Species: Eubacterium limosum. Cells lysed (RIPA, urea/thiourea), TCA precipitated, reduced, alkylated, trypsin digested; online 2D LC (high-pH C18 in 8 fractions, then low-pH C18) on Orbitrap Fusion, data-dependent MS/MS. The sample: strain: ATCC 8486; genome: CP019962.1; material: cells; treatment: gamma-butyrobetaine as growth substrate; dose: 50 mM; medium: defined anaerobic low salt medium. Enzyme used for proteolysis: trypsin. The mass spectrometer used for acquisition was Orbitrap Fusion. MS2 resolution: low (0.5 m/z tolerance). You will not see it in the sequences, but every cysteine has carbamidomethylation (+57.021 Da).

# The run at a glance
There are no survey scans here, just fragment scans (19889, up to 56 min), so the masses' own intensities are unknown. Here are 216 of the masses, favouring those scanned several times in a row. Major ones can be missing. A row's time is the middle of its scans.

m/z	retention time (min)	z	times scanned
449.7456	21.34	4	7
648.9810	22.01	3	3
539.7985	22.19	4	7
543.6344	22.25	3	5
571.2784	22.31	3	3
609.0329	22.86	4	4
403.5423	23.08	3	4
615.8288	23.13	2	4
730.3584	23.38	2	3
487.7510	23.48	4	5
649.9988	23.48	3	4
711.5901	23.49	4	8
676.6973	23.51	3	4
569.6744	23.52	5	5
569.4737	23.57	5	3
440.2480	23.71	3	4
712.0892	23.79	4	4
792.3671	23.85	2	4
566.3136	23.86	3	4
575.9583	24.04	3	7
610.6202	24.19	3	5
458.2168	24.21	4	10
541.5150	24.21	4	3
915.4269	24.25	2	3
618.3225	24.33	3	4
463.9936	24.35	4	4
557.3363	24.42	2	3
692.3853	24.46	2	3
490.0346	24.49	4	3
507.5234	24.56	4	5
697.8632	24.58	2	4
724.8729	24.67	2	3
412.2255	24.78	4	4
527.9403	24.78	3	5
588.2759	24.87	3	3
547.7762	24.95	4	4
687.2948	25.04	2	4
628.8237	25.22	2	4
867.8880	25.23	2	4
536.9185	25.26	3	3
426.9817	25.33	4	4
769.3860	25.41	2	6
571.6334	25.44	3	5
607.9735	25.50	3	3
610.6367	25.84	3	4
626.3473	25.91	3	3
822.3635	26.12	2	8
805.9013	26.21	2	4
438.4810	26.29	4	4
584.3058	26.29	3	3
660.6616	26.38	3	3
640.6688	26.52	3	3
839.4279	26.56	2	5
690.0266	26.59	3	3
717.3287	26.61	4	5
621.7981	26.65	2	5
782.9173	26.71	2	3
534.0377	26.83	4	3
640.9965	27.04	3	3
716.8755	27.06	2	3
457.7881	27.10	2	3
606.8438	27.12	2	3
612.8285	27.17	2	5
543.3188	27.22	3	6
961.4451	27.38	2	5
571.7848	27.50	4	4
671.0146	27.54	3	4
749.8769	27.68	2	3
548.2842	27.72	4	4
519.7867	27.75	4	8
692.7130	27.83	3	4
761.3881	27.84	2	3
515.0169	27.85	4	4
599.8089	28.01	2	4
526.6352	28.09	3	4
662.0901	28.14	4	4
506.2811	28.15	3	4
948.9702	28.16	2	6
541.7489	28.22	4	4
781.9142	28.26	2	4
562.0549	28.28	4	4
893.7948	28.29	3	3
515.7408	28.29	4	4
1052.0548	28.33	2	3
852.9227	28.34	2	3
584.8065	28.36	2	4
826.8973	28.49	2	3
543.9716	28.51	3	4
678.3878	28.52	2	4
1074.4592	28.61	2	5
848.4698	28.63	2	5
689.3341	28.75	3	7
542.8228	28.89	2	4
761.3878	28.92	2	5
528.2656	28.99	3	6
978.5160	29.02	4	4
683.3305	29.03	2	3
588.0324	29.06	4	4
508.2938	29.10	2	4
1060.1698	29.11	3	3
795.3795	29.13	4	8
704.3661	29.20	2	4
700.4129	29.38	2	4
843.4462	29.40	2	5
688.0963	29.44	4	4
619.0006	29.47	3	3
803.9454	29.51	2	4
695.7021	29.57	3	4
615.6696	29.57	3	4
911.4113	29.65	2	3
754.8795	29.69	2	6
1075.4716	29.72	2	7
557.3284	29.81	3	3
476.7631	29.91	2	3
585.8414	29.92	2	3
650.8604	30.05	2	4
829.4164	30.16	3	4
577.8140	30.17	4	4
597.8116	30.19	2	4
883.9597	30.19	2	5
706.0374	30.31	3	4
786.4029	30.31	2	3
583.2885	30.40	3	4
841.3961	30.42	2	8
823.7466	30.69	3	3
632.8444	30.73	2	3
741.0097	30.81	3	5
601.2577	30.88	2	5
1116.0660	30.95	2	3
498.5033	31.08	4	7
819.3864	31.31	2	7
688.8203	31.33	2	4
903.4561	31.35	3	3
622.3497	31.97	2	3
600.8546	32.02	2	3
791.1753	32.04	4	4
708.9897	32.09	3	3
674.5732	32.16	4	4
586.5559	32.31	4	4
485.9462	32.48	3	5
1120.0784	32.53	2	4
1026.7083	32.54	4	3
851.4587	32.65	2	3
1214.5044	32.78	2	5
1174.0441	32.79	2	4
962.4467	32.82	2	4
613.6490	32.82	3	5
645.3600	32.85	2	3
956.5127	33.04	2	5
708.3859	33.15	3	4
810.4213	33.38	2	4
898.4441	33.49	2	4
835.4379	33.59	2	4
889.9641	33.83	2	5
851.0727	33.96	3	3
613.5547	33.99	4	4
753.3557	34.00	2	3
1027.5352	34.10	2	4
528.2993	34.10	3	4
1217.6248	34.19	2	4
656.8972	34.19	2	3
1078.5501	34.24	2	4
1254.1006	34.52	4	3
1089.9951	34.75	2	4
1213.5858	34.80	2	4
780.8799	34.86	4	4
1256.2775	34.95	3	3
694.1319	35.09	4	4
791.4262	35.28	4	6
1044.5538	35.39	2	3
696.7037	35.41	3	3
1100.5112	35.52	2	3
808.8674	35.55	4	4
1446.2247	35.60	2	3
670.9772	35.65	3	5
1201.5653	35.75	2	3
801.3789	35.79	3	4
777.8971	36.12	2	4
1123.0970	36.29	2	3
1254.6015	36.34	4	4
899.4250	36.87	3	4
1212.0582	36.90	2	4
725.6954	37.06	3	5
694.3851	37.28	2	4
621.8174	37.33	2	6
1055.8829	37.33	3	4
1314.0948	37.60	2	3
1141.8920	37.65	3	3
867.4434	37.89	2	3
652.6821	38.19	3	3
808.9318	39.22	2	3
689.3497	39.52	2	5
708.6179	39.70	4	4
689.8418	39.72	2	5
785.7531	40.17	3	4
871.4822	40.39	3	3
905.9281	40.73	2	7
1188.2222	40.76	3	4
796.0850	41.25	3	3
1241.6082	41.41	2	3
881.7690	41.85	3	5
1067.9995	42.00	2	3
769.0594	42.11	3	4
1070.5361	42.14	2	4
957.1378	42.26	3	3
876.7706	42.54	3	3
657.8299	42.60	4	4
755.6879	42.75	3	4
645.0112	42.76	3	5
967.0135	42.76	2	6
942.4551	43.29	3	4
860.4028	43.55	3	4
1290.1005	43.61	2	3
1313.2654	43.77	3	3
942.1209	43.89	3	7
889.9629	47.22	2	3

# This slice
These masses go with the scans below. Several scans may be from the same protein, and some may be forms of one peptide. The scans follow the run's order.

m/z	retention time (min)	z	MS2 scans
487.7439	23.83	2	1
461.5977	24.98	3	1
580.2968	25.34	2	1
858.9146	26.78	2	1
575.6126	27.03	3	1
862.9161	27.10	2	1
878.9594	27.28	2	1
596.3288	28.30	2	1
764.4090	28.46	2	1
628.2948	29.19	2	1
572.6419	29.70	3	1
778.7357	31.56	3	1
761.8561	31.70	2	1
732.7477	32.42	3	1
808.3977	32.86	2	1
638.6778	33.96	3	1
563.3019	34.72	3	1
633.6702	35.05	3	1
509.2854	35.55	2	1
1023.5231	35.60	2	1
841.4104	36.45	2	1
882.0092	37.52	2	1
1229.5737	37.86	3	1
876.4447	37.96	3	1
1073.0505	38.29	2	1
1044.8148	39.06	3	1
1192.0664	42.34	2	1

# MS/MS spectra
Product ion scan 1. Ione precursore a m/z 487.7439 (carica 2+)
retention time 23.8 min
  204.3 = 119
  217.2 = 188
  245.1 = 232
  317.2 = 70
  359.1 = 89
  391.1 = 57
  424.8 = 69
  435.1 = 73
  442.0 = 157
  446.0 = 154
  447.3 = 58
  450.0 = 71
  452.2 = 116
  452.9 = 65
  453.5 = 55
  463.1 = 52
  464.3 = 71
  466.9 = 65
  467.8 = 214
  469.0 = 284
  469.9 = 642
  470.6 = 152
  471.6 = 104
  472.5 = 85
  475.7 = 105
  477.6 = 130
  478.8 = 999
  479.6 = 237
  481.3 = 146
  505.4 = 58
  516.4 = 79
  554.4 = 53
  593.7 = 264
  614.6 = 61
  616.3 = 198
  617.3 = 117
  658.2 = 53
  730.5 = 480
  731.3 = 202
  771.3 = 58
Ions assigned: 204.3 (y2 +GK); 317.2 (y3 +I); 616.3 (y6 +GLE); 730.5 (y7 +N); 245.1 (b2 +DE); 359.1 (b3 +N); 658.2 (b6 +GLE); 771.3 (b7 +I); 217.2 (a2); 478.8 (precursor-H2O++); 731.3 (y7 iso1)
Likeliest peptide: DENGLEIGK [high, 99%]
Protein: Stage 0 sporulation protein A homolog (B2M23_09620, A0AAC9QU50)

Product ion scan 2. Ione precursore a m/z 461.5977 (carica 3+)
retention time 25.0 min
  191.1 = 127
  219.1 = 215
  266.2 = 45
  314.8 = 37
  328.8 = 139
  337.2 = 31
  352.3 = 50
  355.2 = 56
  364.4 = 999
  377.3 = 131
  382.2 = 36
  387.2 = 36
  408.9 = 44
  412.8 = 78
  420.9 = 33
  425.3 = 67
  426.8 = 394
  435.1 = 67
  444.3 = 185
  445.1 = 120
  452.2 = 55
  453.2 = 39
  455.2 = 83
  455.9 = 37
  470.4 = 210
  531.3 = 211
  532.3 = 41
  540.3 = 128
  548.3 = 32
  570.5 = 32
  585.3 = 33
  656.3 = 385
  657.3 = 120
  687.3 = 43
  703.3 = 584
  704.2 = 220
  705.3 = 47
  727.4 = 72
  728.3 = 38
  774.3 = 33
Ions assigned: 387.2 (y3 +VLR); 444.3 (y4 +G); 531.3 (y5 +S); 266.2 (y5++); 727.4 (y7 +PV); 364.4 (y7++); 585.3 (b5); 656.3 (b6 +A); 328.8 (b6++); 377.3 (b7++ +P); 426.8 (b8++ +V); 470.4 (b9++ +S); 382.2 (b3-NH3); 532.3 (y5 iso1); 657.3 (b6 iso1); 728.3 (y7 iso1)
Likeliest peptide: LREDAAPVSGVLR [high, 99%]
Protein: N-acetyltransferase (B2M23_11035, A0AAC9QUP2)

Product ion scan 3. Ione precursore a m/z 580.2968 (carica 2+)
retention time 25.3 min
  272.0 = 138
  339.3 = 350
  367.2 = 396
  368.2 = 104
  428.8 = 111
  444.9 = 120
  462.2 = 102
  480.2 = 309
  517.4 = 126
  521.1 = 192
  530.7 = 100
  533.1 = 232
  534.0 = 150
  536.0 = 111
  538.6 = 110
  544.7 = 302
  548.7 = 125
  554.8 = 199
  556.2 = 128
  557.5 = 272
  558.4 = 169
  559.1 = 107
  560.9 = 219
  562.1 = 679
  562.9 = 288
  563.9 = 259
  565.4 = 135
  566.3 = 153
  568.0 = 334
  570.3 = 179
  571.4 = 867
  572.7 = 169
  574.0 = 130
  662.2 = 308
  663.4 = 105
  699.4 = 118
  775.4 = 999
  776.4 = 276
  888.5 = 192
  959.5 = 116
Ions assigned: 462.2 (y4); 533.1 (y5 +A); 662.2 (y6 +E); 775.4 (y7 +L); 888.5 (y8 +I); 444.9 (y8++); 959.5 (y9 +A); 272.0 (b3 +EAA); 367.2 (b4-H2O); 480.2 (y9++ or b5-H2O); 571.4 (precursor-H2O++); 368.2 (b4-H2O iso1); 663.4 (y6 iso1); 776.4 (y7 iso1)
Likeliest peptide: EAAILEAEADK [high, 99%]
Protein: Peptidase (B2M23_19685, A0A1H0P1M8)

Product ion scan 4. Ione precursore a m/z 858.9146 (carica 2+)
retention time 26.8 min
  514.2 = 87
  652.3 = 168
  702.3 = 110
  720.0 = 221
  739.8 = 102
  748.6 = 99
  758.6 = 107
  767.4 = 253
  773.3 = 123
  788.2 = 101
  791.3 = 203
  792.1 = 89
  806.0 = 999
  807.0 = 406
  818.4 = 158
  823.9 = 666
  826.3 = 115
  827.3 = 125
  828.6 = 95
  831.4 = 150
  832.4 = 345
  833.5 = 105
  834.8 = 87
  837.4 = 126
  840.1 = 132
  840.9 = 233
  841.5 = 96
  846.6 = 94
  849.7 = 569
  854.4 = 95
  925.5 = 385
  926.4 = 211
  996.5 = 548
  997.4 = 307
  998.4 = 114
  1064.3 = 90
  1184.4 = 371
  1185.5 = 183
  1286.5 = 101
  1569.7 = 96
Ions assigned: 652.3 (y5); 767.4 (y6 +D); 854.4 (y7 +S); 925.5 (y8 +A); 996.5 (y9 +A); 1184.4 (y11 +GM); 758.6 (y14++ +ETT); 791.3 (b8); 1569.7 (b15); 837.4 (y7-NH3); 514.2 (b5-H2O); 702.3 (b7-H2O); 773.3 (b8-H2O); 849.7 (precursor-H2O++); 926.4 (y8 iso1); 997.4 (y9 iso1); 1185.5 (y11 iso1)
Likeliest peptide: ISETTGMAASDYQTLK at M+1 [high, 99%]
Protein: ABC-2 type transporter transmembrane domain-containing protein (B2M23_17240, A0AAC9QX13)

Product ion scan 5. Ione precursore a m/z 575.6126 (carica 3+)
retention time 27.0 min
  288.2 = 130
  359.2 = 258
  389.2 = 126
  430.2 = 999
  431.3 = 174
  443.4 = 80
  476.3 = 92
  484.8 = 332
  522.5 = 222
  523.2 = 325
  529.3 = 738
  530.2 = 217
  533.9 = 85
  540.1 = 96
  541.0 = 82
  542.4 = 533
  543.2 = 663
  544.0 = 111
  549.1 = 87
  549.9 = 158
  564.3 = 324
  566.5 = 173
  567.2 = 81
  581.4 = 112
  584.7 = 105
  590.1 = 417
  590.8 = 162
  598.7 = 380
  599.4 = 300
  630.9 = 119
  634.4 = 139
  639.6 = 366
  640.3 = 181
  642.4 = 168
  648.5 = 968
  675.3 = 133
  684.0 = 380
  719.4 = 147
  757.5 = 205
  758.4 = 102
Ions assigned: 288.2 (y2 +LR); 359.2 (y3 +A); 430.2 (y4 +A); 529.3 (y5 +V); 642.4 (y6 +L); 757.5 (y7 +D); 443.4 (y8++ +Q); 540.1 (b5); 484.8 (b9++); 542.4 (b10++ +D); 598.7 (b11++ +L); 648.5 (b12++ +V); 684.0 (b13++ +A); 719.4 (b14++ +A); 431.3 (y4 iso1); 530.2 (y5 iso1); 758.4 (y7 iso1)
Likeliest peptide: AEHSDGNEQDLVAALR [high, 99%]
Protein: N-acetyltransferase (B2M23_11035, A0AAC9QUP2)

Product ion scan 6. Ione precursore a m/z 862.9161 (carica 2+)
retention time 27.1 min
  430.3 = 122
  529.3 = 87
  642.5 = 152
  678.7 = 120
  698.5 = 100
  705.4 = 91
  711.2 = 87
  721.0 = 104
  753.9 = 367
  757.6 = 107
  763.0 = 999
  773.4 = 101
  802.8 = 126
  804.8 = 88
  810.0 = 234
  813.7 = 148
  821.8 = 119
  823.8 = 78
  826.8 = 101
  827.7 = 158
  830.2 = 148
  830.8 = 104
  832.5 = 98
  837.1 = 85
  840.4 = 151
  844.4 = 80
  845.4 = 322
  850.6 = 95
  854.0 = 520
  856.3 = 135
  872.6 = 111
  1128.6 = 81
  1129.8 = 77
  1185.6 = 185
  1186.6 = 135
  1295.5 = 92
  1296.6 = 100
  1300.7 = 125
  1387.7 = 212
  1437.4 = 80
Same neutral mass as scan 5, at another charge and at about the same time. Recurring here: scan 5's y4, y5, y6 and y7.
Ions assigned: 430.3 (y4); 529.3 (y5 +V); 642.5 (y6 +L); 757.6 (y7 +D); 1128.6 (y10 +NEQ); 1185.6 (y11 +G); 1300.7 (y12 +D); 1387.7 (y13 +S); 763.0 (y14++ +H); 711.2 (b7); 840.4 (b8 +E); 1295.5 (b12); 753.9 (y14-H2O++); 854.0 (precursor-H2O++); 1186.6 (y11 iso1)
Likeliest peptide: AEHSDGNEQDLVAALR [high, 99%]
Protein: N-acetyltransferase (B2M23_11035, A0AAC9QUP2)

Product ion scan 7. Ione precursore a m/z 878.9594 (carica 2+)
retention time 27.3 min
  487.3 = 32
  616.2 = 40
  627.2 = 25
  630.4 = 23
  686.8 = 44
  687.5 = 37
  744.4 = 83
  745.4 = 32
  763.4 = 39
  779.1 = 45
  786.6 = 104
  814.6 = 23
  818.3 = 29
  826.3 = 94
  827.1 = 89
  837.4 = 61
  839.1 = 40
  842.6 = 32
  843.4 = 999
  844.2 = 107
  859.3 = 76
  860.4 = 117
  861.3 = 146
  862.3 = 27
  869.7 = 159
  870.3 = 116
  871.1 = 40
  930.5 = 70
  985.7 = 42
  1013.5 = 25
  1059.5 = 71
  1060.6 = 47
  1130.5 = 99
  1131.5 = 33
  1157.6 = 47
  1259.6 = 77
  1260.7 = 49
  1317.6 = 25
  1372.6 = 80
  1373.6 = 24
Against scan 3, the neutral mass is about 597.33 Da heavier. Moved by the same mass: scan 3's y4 to 1059.5 (y9 here), y5 to 1130.5 (y10 here), y6 to 1259.6 (y11 here), y7 to 1372.6 (y12 here).
Ions assigned: 487.3 (y4); 616.2 (y5 +E); 744.4 (y6 +K); 859.3 (y7 +D); 930.5 (y8 +A); 1059.5 (y9 +E); 1130.5 (y10 +A); 1259.6 (y11 +E); 630.4 (y11++); 1372.6 (y12 +L); 686.8 (y12++); 627.2 (b6); 1013.5 (b10); 869.7 (precursor-H2O++); 745.4 (y6 iso1); 1060.6 (y9 iso1); 1131.5 (y10 iso1); 1260.7 (y11 iso1); 1373.6 (y12 iso1)
Likeliest peptide: EAAILEAEADKEAQIR [high, 99%]
Protein: Peptidase (B2M23_19685, A0A1H0P1M8)

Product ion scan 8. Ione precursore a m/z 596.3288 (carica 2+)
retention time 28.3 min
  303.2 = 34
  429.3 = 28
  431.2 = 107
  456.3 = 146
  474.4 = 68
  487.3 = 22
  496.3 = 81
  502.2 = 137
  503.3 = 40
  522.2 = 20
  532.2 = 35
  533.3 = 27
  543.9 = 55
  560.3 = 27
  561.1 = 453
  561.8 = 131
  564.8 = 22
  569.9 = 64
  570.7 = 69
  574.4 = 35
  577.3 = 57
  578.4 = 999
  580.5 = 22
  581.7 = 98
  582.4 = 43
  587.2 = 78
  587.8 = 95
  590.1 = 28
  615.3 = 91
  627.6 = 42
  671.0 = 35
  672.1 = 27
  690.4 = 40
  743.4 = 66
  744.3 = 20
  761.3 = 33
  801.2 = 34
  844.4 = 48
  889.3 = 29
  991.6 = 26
Ions assigned: 303.2 (y2 +QR); 502.2 (y4 +AQ); 615.3 (y5 +I); 844.4 (y7 +TQ); 991.6 (y8 +F); 496.3 (y8++); 577.3 (b5); 690.4 (b6 +I); 761.3 (b7 +A); 889.3 (b8 +Q); 560.3 (b5-NH3); 431.2 (y3 or b4-H2O); 503.3 (y4 iso1)
Likeliest peptide: ISFTQIAQQR [high, 99%]
Protein: ATP-dependent zinc metalloprotease FtsH (ftsH4, A0A6N3HJQ0)

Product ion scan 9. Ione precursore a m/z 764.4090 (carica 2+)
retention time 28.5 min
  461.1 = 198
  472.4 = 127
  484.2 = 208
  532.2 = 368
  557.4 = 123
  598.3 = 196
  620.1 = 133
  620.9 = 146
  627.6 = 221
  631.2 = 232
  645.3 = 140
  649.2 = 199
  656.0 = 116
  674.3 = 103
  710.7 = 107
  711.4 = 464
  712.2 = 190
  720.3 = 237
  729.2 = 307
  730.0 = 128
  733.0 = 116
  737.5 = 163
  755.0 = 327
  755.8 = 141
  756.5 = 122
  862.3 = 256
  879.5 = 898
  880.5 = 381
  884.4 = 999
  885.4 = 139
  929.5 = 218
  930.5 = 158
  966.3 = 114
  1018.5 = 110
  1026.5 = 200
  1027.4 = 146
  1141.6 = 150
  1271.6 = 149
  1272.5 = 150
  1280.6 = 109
Ions assigned: 557.4 (y5); 879.5 (y8 +PPQ); 1026.5 (y9 +F); 1141.6 (y10 +D); 649.2 (b6); 1280.6 (b12); 484.2 (b5-H2O); 631.2 (b6-H2O); 755.0 (precursor-H2O++); 880.5 (y8 iso1); 1027.4 (y9 iso1)
Likeliest peptide: ESVADFPPQPVITK [fairly high, 90%]
Protein: Peptidase (B2M23_19685, A0A1H0P1M8)

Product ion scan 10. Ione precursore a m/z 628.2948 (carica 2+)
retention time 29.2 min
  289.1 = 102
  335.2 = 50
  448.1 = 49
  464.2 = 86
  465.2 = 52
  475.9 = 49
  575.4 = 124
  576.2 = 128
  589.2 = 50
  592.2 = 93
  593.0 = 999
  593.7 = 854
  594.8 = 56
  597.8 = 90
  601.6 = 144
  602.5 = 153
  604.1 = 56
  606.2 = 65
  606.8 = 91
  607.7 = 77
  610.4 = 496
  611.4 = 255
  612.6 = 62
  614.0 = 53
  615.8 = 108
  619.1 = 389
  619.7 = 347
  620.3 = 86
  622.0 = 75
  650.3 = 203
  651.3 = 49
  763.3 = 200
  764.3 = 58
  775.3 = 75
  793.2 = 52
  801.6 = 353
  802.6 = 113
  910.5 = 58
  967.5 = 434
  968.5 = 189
Ions assigned: 335.2 (y3 +STK); 464.2 (y4 +E); 650.3 (y5 +W); 763.3 (y6 +I); 910.5 (y7 +F); 967.5 (y8 +G); 289.1 (b2 +CQ); 606.2 (b5 +GFI); 589.2 (b5-NH3); 775.3 (b6-NH3); 619.1 (precursor-H2O++); 651.3 (y5 iso1); 764.3 (y6 iso1); 968.5 (y8 iso1)
Likeliest peptide: CQGFIWESTK [high, 99%]
Protein: Pyridoxal 5'-phosphate synthase subunit PdxT (pdxT, A0ABT5UTQ0)

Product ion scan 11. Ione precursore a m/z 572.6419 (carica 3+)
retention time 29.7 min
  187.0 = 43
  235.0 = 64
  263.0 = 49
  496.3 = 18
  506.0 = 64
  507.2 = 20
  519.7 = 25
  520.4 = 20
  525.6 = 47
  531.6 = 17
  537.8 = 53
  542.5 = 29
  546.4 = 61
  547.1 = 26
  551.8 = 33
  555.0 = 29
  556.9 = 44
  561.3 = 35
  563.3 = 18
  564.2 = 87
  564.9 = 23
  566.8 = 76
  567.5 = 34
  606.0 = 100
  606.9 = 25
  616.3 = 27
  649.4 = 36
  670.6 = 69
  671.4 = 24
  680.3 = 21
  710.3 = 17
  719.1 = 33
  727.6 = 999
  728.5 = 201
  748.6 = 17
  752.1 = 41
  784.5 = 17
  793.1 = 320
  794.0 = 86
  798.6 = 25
Ions assigned: 606.0 (y11++); 670.6 (y12++ +E); 727.6 (y13++ +N); 793.1 (y14++ +M); 263.0 (b2 +MM); 235.0 (a2)
Likeliest peptide: MMNEAEPIKEVIAIK [fairly high, 90%]
Protein: Peptidase (B2M23_19685, A0A1H0P1M8)

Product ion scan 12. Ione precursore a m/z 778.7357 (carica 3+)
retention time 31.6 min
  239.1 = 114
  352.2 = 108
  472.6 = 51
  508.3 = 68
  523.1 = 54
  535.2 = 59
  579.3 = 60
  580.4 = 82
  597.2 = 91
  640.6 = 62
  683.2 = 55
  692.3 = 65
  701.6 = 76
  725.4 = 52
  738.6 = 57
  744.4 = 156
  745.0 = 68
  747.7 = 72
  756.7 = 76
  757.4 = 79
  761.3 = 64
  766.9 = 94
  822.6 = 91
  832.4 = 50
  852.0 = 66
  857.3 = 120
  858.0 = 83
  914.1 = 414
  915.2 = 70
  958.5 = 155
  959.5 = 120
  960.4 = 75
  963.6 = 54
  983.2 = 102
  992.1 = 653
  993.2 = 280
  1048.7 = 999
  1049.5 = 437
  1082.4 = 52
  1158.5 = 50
Ions assigned: 535.2 (y4); 1158.5 (y9); 701.6 (y12++ +GSV); 857.3 (y15++ +ALQ); 914.1 (y16++ +L); 963.6 (y17++ +V); 992.1 (y18++ +G); 1048.7 (y19++ +I); 239.1 (b2 +TH); 352.2 (b3 +I); 508.3 (b5 +GV); 983.2 (y18-H2O++)
Likeliest peptide: THIGVLALQGSVDEHLECLSR [high, 99%]
Protein: Pyridoxal 5'-phosphate synthase subunit PdxT (pdxT, A0ABT5UTQ0)

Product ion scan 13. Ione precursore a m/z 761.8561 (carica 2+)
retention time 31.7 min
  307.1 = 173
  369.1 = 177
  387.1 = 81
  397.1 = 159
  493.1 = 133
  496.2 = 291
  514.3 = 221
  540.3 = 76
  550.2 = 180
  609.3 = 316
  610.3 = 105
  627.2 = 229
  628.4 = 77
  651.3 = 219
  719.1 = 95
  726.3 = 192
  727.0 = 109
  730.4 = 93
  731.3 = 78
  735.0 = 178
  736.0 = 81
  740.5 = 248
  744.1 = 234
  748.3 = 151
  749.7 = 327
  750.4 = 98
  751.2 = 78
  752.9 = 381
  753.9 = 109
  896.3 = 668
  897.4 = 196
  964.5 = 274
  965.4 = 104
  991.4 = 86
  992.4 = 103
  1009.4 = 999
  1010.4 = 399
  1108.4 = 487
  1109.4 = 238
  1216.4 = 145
Ions assigned: 307.1 (y2 +CK); 493.1 (y3 +W); 550.2 (y4 +G); 651.3 (y5 +T); 896.3 (y7 +MN); 1009.4 (y8 +L); 1108.4 (y9 +V); 514.3 (b5); 627.2 (b6 +L); 1216.4 (b11); 748.3 (y6-NH3); 991.4 (y8-H2O); 992.4 (y8-NH3); 397.1 (b4-H2O); 496.2 (b5-H2O); 609.3 (b6-H2O); 387.1 (a4); 752.9 (precursor-H2O++); 610.3 (b6-H2O iso1); 628.4 (b6 iso1); 897.4 (y7 iso1); 1010.4 (y8 iso1); 1109.4 (y9 iso1)
Likeliest peptide: EGDIVLMNTGWCK [high, 99%]
Protein: Cyclase family protein (B2M23_14780, A0AAC9QVV9)

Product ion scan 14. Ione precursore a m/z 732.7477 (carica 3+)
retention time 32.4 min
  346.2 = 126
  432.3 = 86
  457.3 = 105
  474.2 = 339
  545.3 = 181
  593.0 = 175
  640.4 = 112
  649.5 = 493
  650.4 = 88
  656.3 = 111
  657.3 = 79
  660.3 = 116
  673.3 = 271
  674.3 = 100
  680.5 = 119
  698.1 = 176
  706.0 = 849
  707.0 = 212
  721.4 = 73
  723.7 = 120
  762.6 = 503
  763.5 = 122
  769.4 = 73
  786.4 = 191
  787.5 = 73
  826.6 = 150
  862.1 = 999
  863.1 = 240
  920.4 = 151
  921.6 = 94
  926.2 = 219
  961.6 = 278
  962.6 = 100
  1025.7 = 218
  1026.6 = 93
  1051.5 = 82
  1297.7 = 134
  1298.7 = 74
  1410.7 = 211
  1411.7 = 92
Ions assigned: 346.2 (y3 +AQK); 474.2 (y4 +Q); 545.3 (y5 +A); 673.3 (y6 +Q); 786.4 (y7 +L); 593.0 (b12++); 1297.7 (b13 +L); 649.5 (b13++); 1410.7 (b14 +I); 706.0 (b14++); 762.6 (b15++ +L); 826.6 (b16++ +Q); 862.1 (b17++ +A); 926.2 (b18++ +Q); 961.6 (b19++ +A); 1025.7 (b20++ +Q); 656.3 (y6-NH3); 769.4 (y7-NH3); 640.4 (b13-H2O++); 674.3 (y6 iso1); 787.5 (y7 iso1); 1298.7 (b13 iso1); 1411.7 (b14 iso1)
Likeliest peptide: SAVLVAEGEKEALILQAQAQK [high, 99%]
Protein: Peptidase (B2M23_19685, A0A1H0P1M8)

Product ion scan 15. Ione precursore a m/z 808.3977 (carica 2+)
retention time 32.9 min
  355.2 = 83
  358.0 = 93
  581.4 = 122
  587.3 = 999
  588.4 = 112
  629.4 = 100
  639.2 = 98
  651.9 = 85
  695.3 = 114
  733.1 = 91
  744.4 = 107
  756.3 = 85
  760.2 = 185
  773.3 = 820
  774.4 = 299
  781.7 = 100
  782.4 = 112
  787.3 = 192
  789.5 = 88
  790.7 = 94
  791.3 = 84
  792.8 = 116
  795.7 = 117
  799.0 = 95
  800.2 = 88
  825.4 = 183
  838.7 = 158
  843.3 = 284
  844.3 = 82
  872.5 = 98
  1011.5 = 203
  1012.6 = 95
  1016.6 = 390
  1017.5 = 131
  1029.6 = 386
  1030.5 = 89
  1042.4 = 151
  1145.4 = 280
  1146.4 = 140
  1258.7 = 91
Ions assigned: 587.3 (y5); 773.3 (y6 +W); 872.5 (y7 +V); 1016.6 (y9 +GS); 1145.4 (y10 +E); 1258.7 (y11 +I); 358.0 (b3 +EDL); 744.4 (b7); 843.3 (b8 +V); 1029.6 (b9 +W); 756.3 (y6-NH3); 639.2 (b6-H2O); 825.4 (b8-H2O); 1011.5 (b9-H2O); 629.4 (a6); 588.4 (y5 iso1); 774.4 (y6 iso1); 844.3 (b8 iso1); 1012.6 (b9-H2O iso1); 1017.5 (y9 iso1); 1030.5 (b9 iso1); 1146.4 (y10 iso1)
Likeliest peptide: EDLIEGSVWPEDVK [fairly high, 90%]
Protein: CoA transferase (B2M23_10465, A0AAC9QUI0)

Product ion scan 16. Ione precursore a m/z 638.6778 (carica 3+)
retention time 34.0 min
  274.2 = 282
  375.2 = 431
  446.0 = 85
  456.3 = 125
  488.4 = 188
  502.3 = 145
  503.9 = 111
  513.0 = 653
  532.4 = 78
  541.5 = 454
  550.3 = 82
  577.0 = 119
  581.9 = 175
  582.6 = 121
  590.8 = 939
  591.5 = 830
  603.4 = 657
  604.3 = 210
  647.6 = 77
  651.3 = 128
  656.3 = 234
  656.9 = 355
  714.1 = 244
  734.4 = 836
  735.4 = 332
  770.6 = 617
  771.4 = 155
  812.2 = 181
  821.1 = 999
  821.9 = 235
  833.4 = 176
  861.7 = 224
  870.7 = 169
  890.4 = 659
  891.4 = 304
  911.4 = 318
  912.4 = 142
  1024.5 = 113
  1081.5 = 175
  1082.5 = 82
Ions assigned: 274.2 (y2 +VR); 375.2 (y3 +T); 488.4 (y4 +I); 603.4 (y5 +D); 734.4 (y6 +M); 833.4 (y7 +V); 890.4 (y8 +G); 446.0 (y8++); 502.3 (y9++ +L); 550.3 (b5); 651.3 (b6 +T); 911.4 (b8 +PY); 456.3 (b8++); 1024.5 (b9 +L); 513.0 (b9++); 1081.5 (b10 +G); 541.5 (b10++); 590.8 (b11++ +V); 656.3 (b12++ +M); 714.1 (b13++ +D); 770.6 (b14++ +I); 821.1 (b15++ +T); 870.7 (b16++ +V); 503.9 (b9-H2O++); 581.9 (b11-H2O++); 647.6 (b12-H2O++); 812.2 (b15-H2O++); 861.7 (b16-H2O++); 604.3 (y5 iso1); 735.4 (y6 iso1); 891.4 (y8 iso1); 912.4 (b8 iso1); 1082.5 (b10 iso1)
Likeliest peptide: HILGETPYLGVMDITVR [high, 99%]
Protein: Pyridoxal 5'-phosphate synthase subunit PdxT (pdxT, A0ABT5UTQ0)

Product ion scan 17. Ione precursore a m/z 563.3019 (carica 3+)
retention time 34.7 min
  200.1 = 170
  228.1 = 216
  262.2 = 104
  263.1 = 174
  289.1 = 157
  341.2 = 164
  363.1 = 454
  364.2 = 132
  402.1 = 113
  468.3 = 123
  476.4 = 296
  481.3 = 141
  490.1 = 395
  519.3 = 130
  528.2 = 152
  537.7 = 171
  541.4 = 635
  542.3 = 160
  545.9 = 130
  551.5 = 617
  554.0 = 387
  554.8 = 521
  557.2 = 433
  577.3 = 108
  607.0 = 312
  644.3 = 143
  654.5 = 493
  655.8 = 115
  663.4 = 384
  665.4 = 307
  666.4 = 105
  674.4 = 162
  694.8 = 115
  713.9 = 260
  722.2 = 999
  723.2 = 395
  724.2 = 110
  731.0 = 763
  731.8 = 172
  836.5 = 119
Ions assigned: 262.2 (y2 +SR); 363.1 (y3 +T); 476.4 (y4 +L); 577.3 (y5 +T); 289.1 (y5++); 674.4 (y12++); 731.0 (y13++ +I); 228.1 (b2 +NI); 341.2 (b3 +I); 607.0 (b11++); 663.4 (b12++ +L); 713.9 (b13++ +T); 654.5 (b12-H2O++); 200.1 (a2); 557.2 (precursor-H2O+++); 364.2 (y3 iso1)
Likeliest peptide: NIIGDLELDQTLTSR [fairly high, 90%]
Protein: Peptidase (B2M23_19685, A0A1H0P1M8)

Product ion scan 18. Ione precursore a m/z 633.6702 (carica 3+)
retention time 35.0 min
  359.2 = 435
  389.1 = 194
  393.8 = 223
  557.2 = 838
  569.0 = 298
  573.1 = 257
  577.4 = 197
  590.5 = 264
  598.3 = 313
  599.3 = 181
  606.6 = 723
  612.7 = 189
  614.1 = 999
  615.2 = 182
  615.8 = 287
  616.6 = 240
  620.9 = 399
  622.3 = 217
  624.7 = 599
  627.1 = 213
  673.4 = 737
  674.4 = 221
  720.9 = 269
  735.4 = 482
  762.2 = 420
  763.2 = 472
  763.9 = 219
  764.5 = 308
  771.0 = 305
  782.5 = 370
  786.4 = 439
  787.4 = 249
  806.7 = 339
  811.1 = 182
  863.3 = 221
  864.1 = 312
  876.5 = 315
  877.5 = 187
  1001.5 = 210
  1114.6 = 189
Ions assigned: 359.2 (y3 +ALR); 673.4 (y6 +NEA); 786.4 (y7 +I); 393.8 (y7++); 720.9 (y14++); 764.5 (y15++ +S); 864.1 (y18++ +AGA); 557.2 (b13++); 614.1 (b14++ +I); 735.4 (b16++ +NE); 771.0 (b17++ +A); 806.7 (b18++ +A); 863.3 (b19++ +L); 590.5 (y11-H2O++); 762.2 (b17-H2O++); 674.4 (y6 iso1); 787.4 (y7 iso1)
Likeliest peptide: ATAGASGADLANIINEAALR [fairly high, 90%]
Protein: ATP-dependent zinc metalloprotease FtsH (ftsH4, A0A6N3HJQ0)

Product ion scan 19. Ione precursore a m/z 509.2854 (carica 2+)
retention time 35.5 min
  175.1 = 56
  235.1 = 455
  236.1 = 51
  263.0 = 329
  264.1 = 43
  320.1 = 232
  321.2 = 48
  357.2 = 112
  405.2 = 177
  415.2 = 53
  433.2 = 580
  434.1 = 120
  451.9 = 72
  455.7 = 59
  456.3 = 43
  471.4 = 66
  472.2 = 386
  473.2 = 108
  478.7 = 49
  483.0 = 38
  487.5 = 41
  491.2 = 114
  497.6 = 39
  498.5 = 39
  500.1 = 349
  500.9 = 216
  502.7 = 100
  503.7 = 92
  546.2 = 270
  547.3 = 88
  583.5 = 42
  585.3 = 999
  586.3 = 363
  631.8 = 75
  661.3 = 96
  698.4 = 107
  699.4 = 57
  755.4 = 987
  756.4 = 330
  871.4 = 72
Ions assigned: 357.2 (y3 +PLK); 472.2 (y4 +D); 585.3 (y5 +L); 698.4 (y6 +L); 755.4 (y7 +G); 451.9 (y8++ +F); 263.0 (b2 +DF); 320.1 (b3 +G); 433.2 (b4 +L); 546.2 (b5 +L); 661.3 (b6 +D); 871.4 (b8 +PL); 415.2 (b4-H2O); 235.1 (a2); 405.2 (a4); 500.1 (precursor-H2O++); 434.1 (b4 iso1); 473.2 (y4 iso1); 547.3 (b5 iso1); 586.3 (y5 iso1); 699.4 (y6 iso1); 756.4 (y7 iso1)
Likeliest peptide: DFGLLDPLK [high, 99%]
Protein: Pyridoxal 5'-phosphate synthase subunit PdxT (pdxT, A0ABT5UTQ0)

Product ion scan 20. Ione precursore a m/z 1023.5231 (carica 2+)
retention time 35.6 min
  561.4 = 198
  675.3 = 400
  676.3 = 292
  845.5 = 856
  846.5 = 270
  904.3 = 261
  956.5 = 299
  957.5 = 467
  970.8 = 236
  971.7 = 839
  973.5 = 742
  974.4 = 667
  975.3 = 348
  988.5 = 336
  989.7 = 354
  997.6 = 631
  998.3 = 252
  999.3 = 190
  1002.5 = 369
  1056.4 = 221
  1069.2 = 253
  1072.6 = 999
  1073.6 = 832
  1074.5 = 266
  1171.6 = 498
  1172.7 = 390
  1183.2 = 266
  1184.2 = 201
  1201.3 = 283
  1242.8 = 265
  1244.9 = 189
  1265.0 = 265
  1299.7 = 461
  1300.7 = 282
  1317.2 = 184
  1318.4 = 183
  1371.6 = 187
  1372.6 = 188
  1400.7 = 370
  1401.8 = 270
Ions assigned: 561.4 (y5); 675.3 (y6 +N); 845.5 (y8 +GI); 973.5 (y9 +Q); 1072.6 (y10 +V); 1171.6 (y11 +V); 1242.8 (y12 +A); 1299.7 (y13 +G); 1400.7 (y14 +T); 1371.6 (b14); 956.5 (y9-NH3); 1056.4 (b11-NH3); 846.5 (y8 iso1); 1073.6 (y10 iso1); 1172.7 (y11 iso1); 1300.7 (y13 iso1); 1372.6 (b14 iso1); 1401.8 (y14 iso1)
Likeliest peptide: MDVDNATGAVVQGINMGLIK [high, 99%]
Protein: Stage 0 sporulation protein A homolog (B2M23_09620, A0AAC9QU50)

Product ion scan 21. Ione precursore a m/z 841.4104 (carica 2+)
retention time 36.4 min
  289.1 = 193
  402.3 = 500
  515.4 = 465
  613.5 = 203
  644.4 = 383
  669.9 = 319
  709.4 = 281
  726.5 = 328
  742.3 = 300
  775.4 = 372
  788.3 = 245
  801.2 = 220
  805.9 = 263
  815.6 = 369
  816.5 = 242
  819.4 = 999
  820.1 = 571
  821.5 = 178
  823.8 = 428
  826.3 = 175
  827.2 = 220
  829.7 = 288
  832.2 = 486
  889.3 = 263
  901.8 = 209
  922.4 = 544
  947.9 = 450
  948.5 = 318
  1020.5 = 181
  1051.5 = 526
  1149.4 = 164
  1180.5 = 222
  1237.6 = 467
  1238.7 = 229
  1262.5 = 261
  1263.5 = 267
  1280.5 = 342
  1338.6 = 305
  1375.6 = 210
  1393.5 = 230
Ions assigned: 289.1 (y2 +NR); 402.3 (y3 +L); 515.4 (y4 +I); 644.4 (y5 +E); 775.4 (y6 +M); 922.4 (y7 +F); 1051.5 (y8 +E); 1180.5 (y9 +E); 1237.6 (y10 +G); 1338.6 (y11 +T); 669.9 (y11++); 726.5 (y12++ +I); 1280.5 (b11); 1393.5 (b12 +L); 742.3 (b7-H2O); 889.3 (b8-H2O); 1020.5 (b9-H2O); 1149.4 (b10-H2O); 1263.5 (b11-NH3); 1375.6 (b12-H2O); 832.2 (precursor-H2O++); 1238.7 (y10 iso1)
Likeliest peptide: ETITGEEFMEILNR [high, 99%]
Protein: ATP-dependent zinc metalloprotease FtsH (ftsH4, A0A6N3HJQ0)

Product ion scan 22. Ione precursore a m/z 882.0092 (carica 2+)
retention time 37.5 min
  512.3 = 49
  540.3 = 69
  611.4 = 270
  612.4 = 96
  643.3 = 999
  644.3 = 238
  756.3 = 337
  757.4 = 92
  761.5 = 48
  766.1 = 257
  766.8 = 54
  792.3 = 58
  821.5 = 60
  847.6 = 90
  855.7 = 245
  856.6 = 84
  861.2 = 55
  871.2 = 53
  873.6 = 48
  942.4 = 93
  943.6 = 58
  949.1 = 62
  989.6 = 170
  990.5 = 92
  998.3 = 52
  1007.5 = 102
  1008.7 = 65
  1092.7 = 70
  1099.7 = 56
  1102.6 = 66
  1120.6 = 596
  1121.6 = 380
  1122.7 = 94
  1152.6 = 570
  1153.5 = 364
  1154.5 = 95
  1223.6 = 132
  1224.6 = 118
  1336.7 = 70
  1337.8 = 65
Ions assigned: 643.3 (y5); 756.3 (y6 +L); 942.4 (y8 +SV); 1152.6 (y10 +PL); 1223.6 (y11 +A); 1336.7 (y12 +L); 540.3 (b5); 611.4 (b6 +A); 821.5 (b8 +PL); 1007.5 (b10 +SV); 1120.6 (b11 +L); 766.1 (y14-H2O++); 989.6 (b10-H2O); 1102.6 (b11-H2O); 512.3 (a5); 1092.7 (a11); 644.3 (y5 iso1); 757.4 (y6 iso1); 943.6 (y8 iso1); 990.5 (b10-H2O iso1); 1008.7 (b10 iso1); 1121.6 (b11 iso1); 1153.5 (y10 iso1); 1224.6 (y11 iso1); 1337.8 (y12 iso1)
Likeliest peptide: DVLVLAPLSVLPENQR [fairly high, 90%]
Protein: N-acetyltransferase (B2M23_11035, A0AAC9QUP2)

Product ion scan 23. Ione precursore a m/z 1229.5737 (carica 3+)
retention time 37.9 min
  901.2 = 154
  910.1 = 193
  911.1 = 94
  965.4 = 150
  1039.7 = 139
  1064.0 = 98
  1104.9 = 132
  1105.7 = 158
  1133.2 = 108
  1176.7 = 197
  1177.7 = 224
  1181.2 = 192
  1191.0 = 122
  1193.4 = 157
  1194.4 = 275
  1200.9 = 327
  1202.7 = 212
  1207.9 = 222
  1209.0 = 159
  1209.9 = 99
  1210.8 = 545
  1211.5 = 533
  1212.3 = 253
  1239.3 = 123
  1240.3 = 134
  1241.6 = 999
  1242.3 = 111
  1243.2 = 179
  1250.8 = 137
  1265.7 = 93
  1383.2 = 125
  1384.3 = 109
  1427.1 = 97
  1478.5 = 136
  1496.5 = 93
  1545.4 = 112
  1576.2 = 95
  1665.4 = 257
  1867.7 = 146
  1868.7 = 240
Ions assigned: 1867.7 (y16); 1104.9 (y19++ +PGW); 1241.6 (y21++ +NC); 1478.5 (b12); 910.1 (b15++ +PGW); 1211.5 (b20++); 1202.7 (b20-H2O++)
Likeliest peptide: VFDM(ox)SQPVFHNCPGWPTYELTEVTYEAINPK at M+1 [very low, 30%]
Protein: Cyclase family protein (B2M23_14780, A0AAC9QVV9), if the peptide is right

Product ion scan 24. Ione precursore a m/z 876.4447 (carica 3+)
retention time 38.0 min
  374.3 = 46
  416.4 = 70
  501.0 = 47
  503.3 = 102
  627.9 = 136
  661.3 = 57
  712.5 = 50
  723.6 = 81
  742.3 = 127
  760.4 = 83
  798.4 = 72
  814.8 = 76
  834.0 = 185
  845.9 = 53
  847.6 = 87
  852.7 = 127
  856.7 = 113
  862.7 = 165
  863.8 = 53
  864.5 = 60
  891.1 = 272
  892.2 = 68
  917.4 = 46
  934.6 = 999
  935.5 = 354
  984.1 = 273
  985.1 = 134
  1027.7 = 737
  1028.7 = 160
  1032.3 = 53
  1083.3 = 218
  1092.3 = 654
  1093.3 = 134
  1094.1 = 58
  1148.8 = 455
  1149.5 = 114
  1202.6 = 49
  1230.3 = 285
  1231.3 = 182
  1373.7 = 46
Ions assigned: 416.4 (y4); 723.6 (y7 +GHI); 852.7 (y8 +E); 627.9 (y11++ +CEL); 798.4 (y14++ +EVL); 834.0 (y15++ +A); 862.7 (y16++ +G); 891.1 (y17++ +G); 934.6 (y18++ +S); 984.1 (y19++ +V); 1027.7 (y20++ +S); 1092.3 (y21++ +E); 1148.8 (y22++ +I); 1230.3 (y23++ +Y); 661.3 (b6); 760.4 (b7 +V); 847.6 (b8 +S); 1373.7 (b14); 1083.3 (y21-H2O++)
Likeliest peptide: APYIESVSGGAEVLCELEGHIVAAR [high, 99%]
Protein: Pyridoxal 5'-phosphate synthase subunit PdxT (pdxT, A0ABT5UTQ0)

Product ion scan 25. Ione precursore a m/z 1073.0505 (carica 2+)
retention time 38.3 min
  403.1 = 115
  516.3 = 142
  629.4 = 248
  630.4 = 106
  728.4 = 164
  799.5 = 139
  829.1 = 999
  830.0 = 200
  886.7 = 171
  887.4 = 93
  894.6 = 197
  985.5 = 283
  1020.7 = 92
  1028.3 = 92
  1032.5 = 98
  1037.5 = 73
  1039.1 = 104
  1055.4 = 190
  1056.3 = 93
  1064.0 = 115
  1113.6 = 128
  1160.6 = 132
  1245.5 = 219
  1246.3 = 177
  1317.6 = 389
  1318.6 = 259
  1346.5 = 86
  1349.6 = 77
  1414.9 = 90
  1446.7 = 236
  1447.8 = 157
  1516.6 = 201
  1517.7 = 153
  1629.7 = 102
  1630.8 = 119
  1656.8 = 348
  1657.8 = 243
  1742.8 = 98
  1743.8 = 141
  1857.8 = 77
Ions assigned: 403.1 (y3 +DLR); 516.3 (y4 +I); 629.4 (y5 +I); 728.4 (y6 +V); 799.5 (y7 +A); 985.5 (y9 +GE); 1113.6 (y10 +Q); 1317.6 (y12 +GF); 1446.7 (y13 +E); 1656.8 (y15 +PI); 829.1 (y15++); 894.6 (y16++ +M); 1032.5 (b9); 1160.6 (b10 +Q); 1346.5 (b12 +GE); 1516.6 (b14 +AV); 1629.7 (b15 +I); 1742.8 (b16 +I); 1857.8 (b17 +D); 1064.0 (precursor-H2O++); 630.4 (y5 iso1); 1318.6 (y12 iso1); 1447.8 (y13 iso1); 1517.7 (b14 iso1); 1630.8 (b15 iso1); 1657.8 (y15 iso1)
Likeliest peptide: IDEMPIEGFQGEAVIIDLR [high, 99%]
Protein: Cyclase family protein (B2M23_14780, A0AAC9QVV9)

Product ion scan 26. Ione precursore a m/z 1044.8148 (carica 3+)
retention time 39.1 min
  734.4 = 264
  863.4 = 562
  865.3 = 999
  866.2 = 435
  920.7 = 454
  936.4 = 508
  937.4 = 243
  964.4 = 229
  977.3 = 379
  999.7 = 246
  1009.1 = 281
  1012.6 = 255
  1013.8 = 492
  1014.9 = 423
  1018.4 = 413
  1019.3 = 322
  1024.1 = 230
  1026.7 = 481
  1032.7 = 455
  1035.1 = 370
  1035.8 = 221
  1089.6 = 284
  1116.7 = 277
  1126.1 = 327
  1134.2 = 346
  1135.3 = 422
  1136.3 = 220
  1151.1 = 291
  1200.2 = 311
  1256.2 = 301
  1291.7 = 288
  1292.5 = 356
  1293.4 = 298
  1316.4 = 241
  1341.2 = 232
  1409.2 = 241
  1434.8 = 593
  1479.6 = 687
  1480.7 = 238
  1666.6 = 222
Ions assigned: 865.3 (y8); 936.4 (y9 +A); 920.7 (y18++); 977.3 (y19++ +N); 1035.1 (y20++ +D); 1135.3 (y22++ +TV); 1256.2 (y24++ +LE); 1291.7 (y25++ +A); 1341.2 (y26++ +V); 734.4 (b7); 863.4 (b8 +E); 964.4 (b9 +T); 1292.5 (b12 +VDN); 1134.2 (b22++); 1479.6 (b29++); 1089.6 (b21-H2O++); 1434.8 (b28-H2O++ or y28++); 866.2 (y8 iso1); 937.4 (y9 iso1); 1293.4 (b12 iso1)
Likeliest peptide: DFGMVALETVDNPYLGGDTSLACSAETAAR at M+1 [fairly high, 85%]
Protein: ATP-dependent zinc metalloprotease FtsH (ftsH4, A0A6N3HJQ0)

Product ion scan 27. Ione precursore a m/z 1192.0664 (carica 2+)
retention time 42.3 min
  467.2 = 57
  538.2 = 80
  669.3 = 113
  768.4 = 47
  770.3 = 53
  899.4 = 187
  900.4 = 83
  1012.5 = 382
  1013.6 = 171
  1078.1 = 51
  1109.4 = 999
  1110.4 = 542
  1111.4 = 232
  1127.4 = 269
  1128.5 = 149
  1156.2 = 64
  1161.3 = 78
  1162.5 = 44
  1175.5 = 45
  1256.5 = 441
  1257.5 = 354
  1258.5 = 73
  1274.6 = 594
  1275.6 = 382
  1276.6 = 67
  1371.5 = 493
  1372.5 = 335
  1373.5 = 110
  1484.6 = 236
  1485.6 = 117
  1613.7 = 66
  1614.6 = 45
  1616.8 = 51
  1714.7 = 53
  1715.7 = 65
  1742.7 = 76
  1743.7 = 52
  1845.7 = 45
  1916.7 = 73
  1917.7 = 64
Ions assigned: 467.2 (y3 +YER); 538.2 (y4 +A); 669.3 (y5 +M); 768.4 (y6 +V); 1109.4 (y9 +PDE); 1256.5 (y10 +F); 1371.5 (y11 +D); 1484.6 (y12 +I); 1613.7 (y13 +E); 1742.7 (y14 +E); 1078.1 (y17++ +WLL); 770.3 (b6); 899.4 (b7 +E); 1012.5 (b8 +I); 1127.4 (b9 +D); 1274.6 (b10 +F); 1714.7 (b14); 1845.7 (b15 +M); 900.4 (b7 iso1); 1013.6 (b8 iso1); 1110.4 (y9 iso1); 1128.5 (b9 iso1); 1257.5 (y10 iso1); 1275.6 (b10 iso1); 1372.5 (y11 iso1); 1485.6 (y12 iso1); 1614.6 (y13 iso1); 1715.7 (b14 iso1); 1743.7 (y14 iso1)
Likeliest peptide: EVWLLEEIDFPDEVMAYER [high, 99%]
Protein: Cyclase family protein (B2M23_14780, A0AAC9QVV9)

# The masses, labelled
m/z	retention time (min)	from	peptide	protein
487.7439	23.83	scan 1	DENGLEIGK	Stage 0 sporulation protein A homolog (A0AAC9QU50)
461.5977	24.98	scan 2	LREDAAPVSGVLR	N-acetyltransferase (A0AAC9QUP2)
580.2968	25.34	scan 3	EAAILEAEADK	Peptidase (A0A1H0P1M8)
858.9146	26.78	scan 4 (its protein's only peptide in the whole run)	ISETTGMAASDYQTLK at M+1	ABC-2 type transporter transmembrane domain-containing protein (A0AAC9QX13) (rests on one peptide)
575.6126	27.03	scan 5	AEHSDGNEQDLVAALR	N-acetyltransferase (A0AAC9QUP2)
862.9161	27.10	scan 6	AEHSDGNEQDLVAALR	N-acetyltransferase (A0AAC9QUP2)
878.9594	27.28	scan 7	EAAILEAEADKEAQIR	Peptidase (A0A1H0P1M8)
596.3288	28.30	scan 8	ISFTQIAQQR	ftsH4
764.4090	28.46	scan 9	ESVADFPPQPVITK	Peptidase (A0A1H0P1M8)
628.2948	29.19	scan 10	CQGFIWESTK	pdxT
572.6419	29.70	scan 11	MMNEAEPIKEVIAIK	Peptidase (A0A1H0P1M8)
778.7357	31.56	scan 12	THIGVLALQGSVDEHLECLSR	pdxT
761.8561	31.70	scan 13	EGDIVLMNTGWCK	Cyclase family protein (A0AAC9QVV9)
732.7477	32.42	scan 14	SAVLVAEGEKEALILQAQAQK	Peptidase (A0A1H0P1M8)
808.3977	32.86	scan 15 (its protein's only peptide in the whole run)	EDLIEGSVWPEDVK	CoA transferase (A0AAC9QUI0) (rests on one peptide)
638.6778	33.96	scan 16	HILGETPYLGVMDITVR	pdxT
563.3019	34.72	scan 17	NIIGDLELDQTLTSR	Peptidase (A0A1H0P1M8)
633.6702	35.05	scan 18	ATAGASGADLANIINEAALR	ftsH4
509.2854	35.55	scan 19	DFGLLDPLK	pdxT
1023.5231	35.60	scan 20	MDVDNATGAVVQGINMGLIK	Stage 0 sporulation protein A homolog (A0AAC9QU50)
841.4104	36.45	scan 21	ETITGEEFMEILNR	ftsH4
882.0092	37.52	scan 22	DVLVLAPLSVLPENQR	N-acetyltransferase (A0AAC9QUP2)
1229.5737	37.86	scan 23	VFDM(ox)SQPVFHNCPGWPTYELTEVTYEAINPK at M+1 (only a guess)	Cyclase family protein (A0AAC9QVV9), if the peptide is right
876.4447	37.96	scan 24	APYIESVSGGAEVLCELEGHIVAAR	pdxT
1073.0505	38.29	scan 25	IDEMPIEGFQGEAVIIDLR	Cyclase family protein (A0AAC9QVV9)
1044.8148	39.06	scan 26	DFGMVALETVDNPYLGGDTSLACSAETAAR at M+1	ftsH4
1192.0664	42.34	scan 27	EVWLLEEIDFPDEVMAYER	Cyclase family protein (A0AAC9QVV9)

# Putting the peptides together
- Scans 1 and 20: 2 peptides of Stage 0 sporulation protein A homolog (B2M23_09620, A0AAC9QU50). These scans cover residues 58-66 and 177-196 of its 200 residues.
- Scans 2, 5, 6 and 22: 3 peptides of N-acetyltransferase (B2M23_11035, A0AAC9QUP2). These scans cover residues 25-40, 74-89 and 150-162 of its 169 residues.
- Scans 3, 7, 9, 11, 14 and 17: 6 peptides of Peptidase (B2M23_19685, A0A1H0P1M8). These scans cover residues 64-77, 119-133, 196-232 and 254-268 of its 317 residues.
- Scans 8, 18, 21 and 26: 4 peptides of ATP-dependent zinc metalloprotease FtsH (ftsH4, A0A6N3HJQ0). These scans cover residues 105-114, 372-391, 531-560 and 598-611 of its 611 residues.
- Scans 10, 12, 16, 19 and 24: 5 peptides of Pyridoxal 5'-phosphate synthase subunit PdxT (pdxT, A0ABT5UTQ0). These scans cover residues 9-29, 65-73, 95-111, 143-167 and 199-208 of its 211 residues.
- Scans 13, 25 and 27: 3 peptides of Cyclase family protein (B2M23_14780, A0AAC9QVV9). These scans cover residues 69-87, 109-121 and 178-196 of its 220 residues. Scan 23 may belong here too.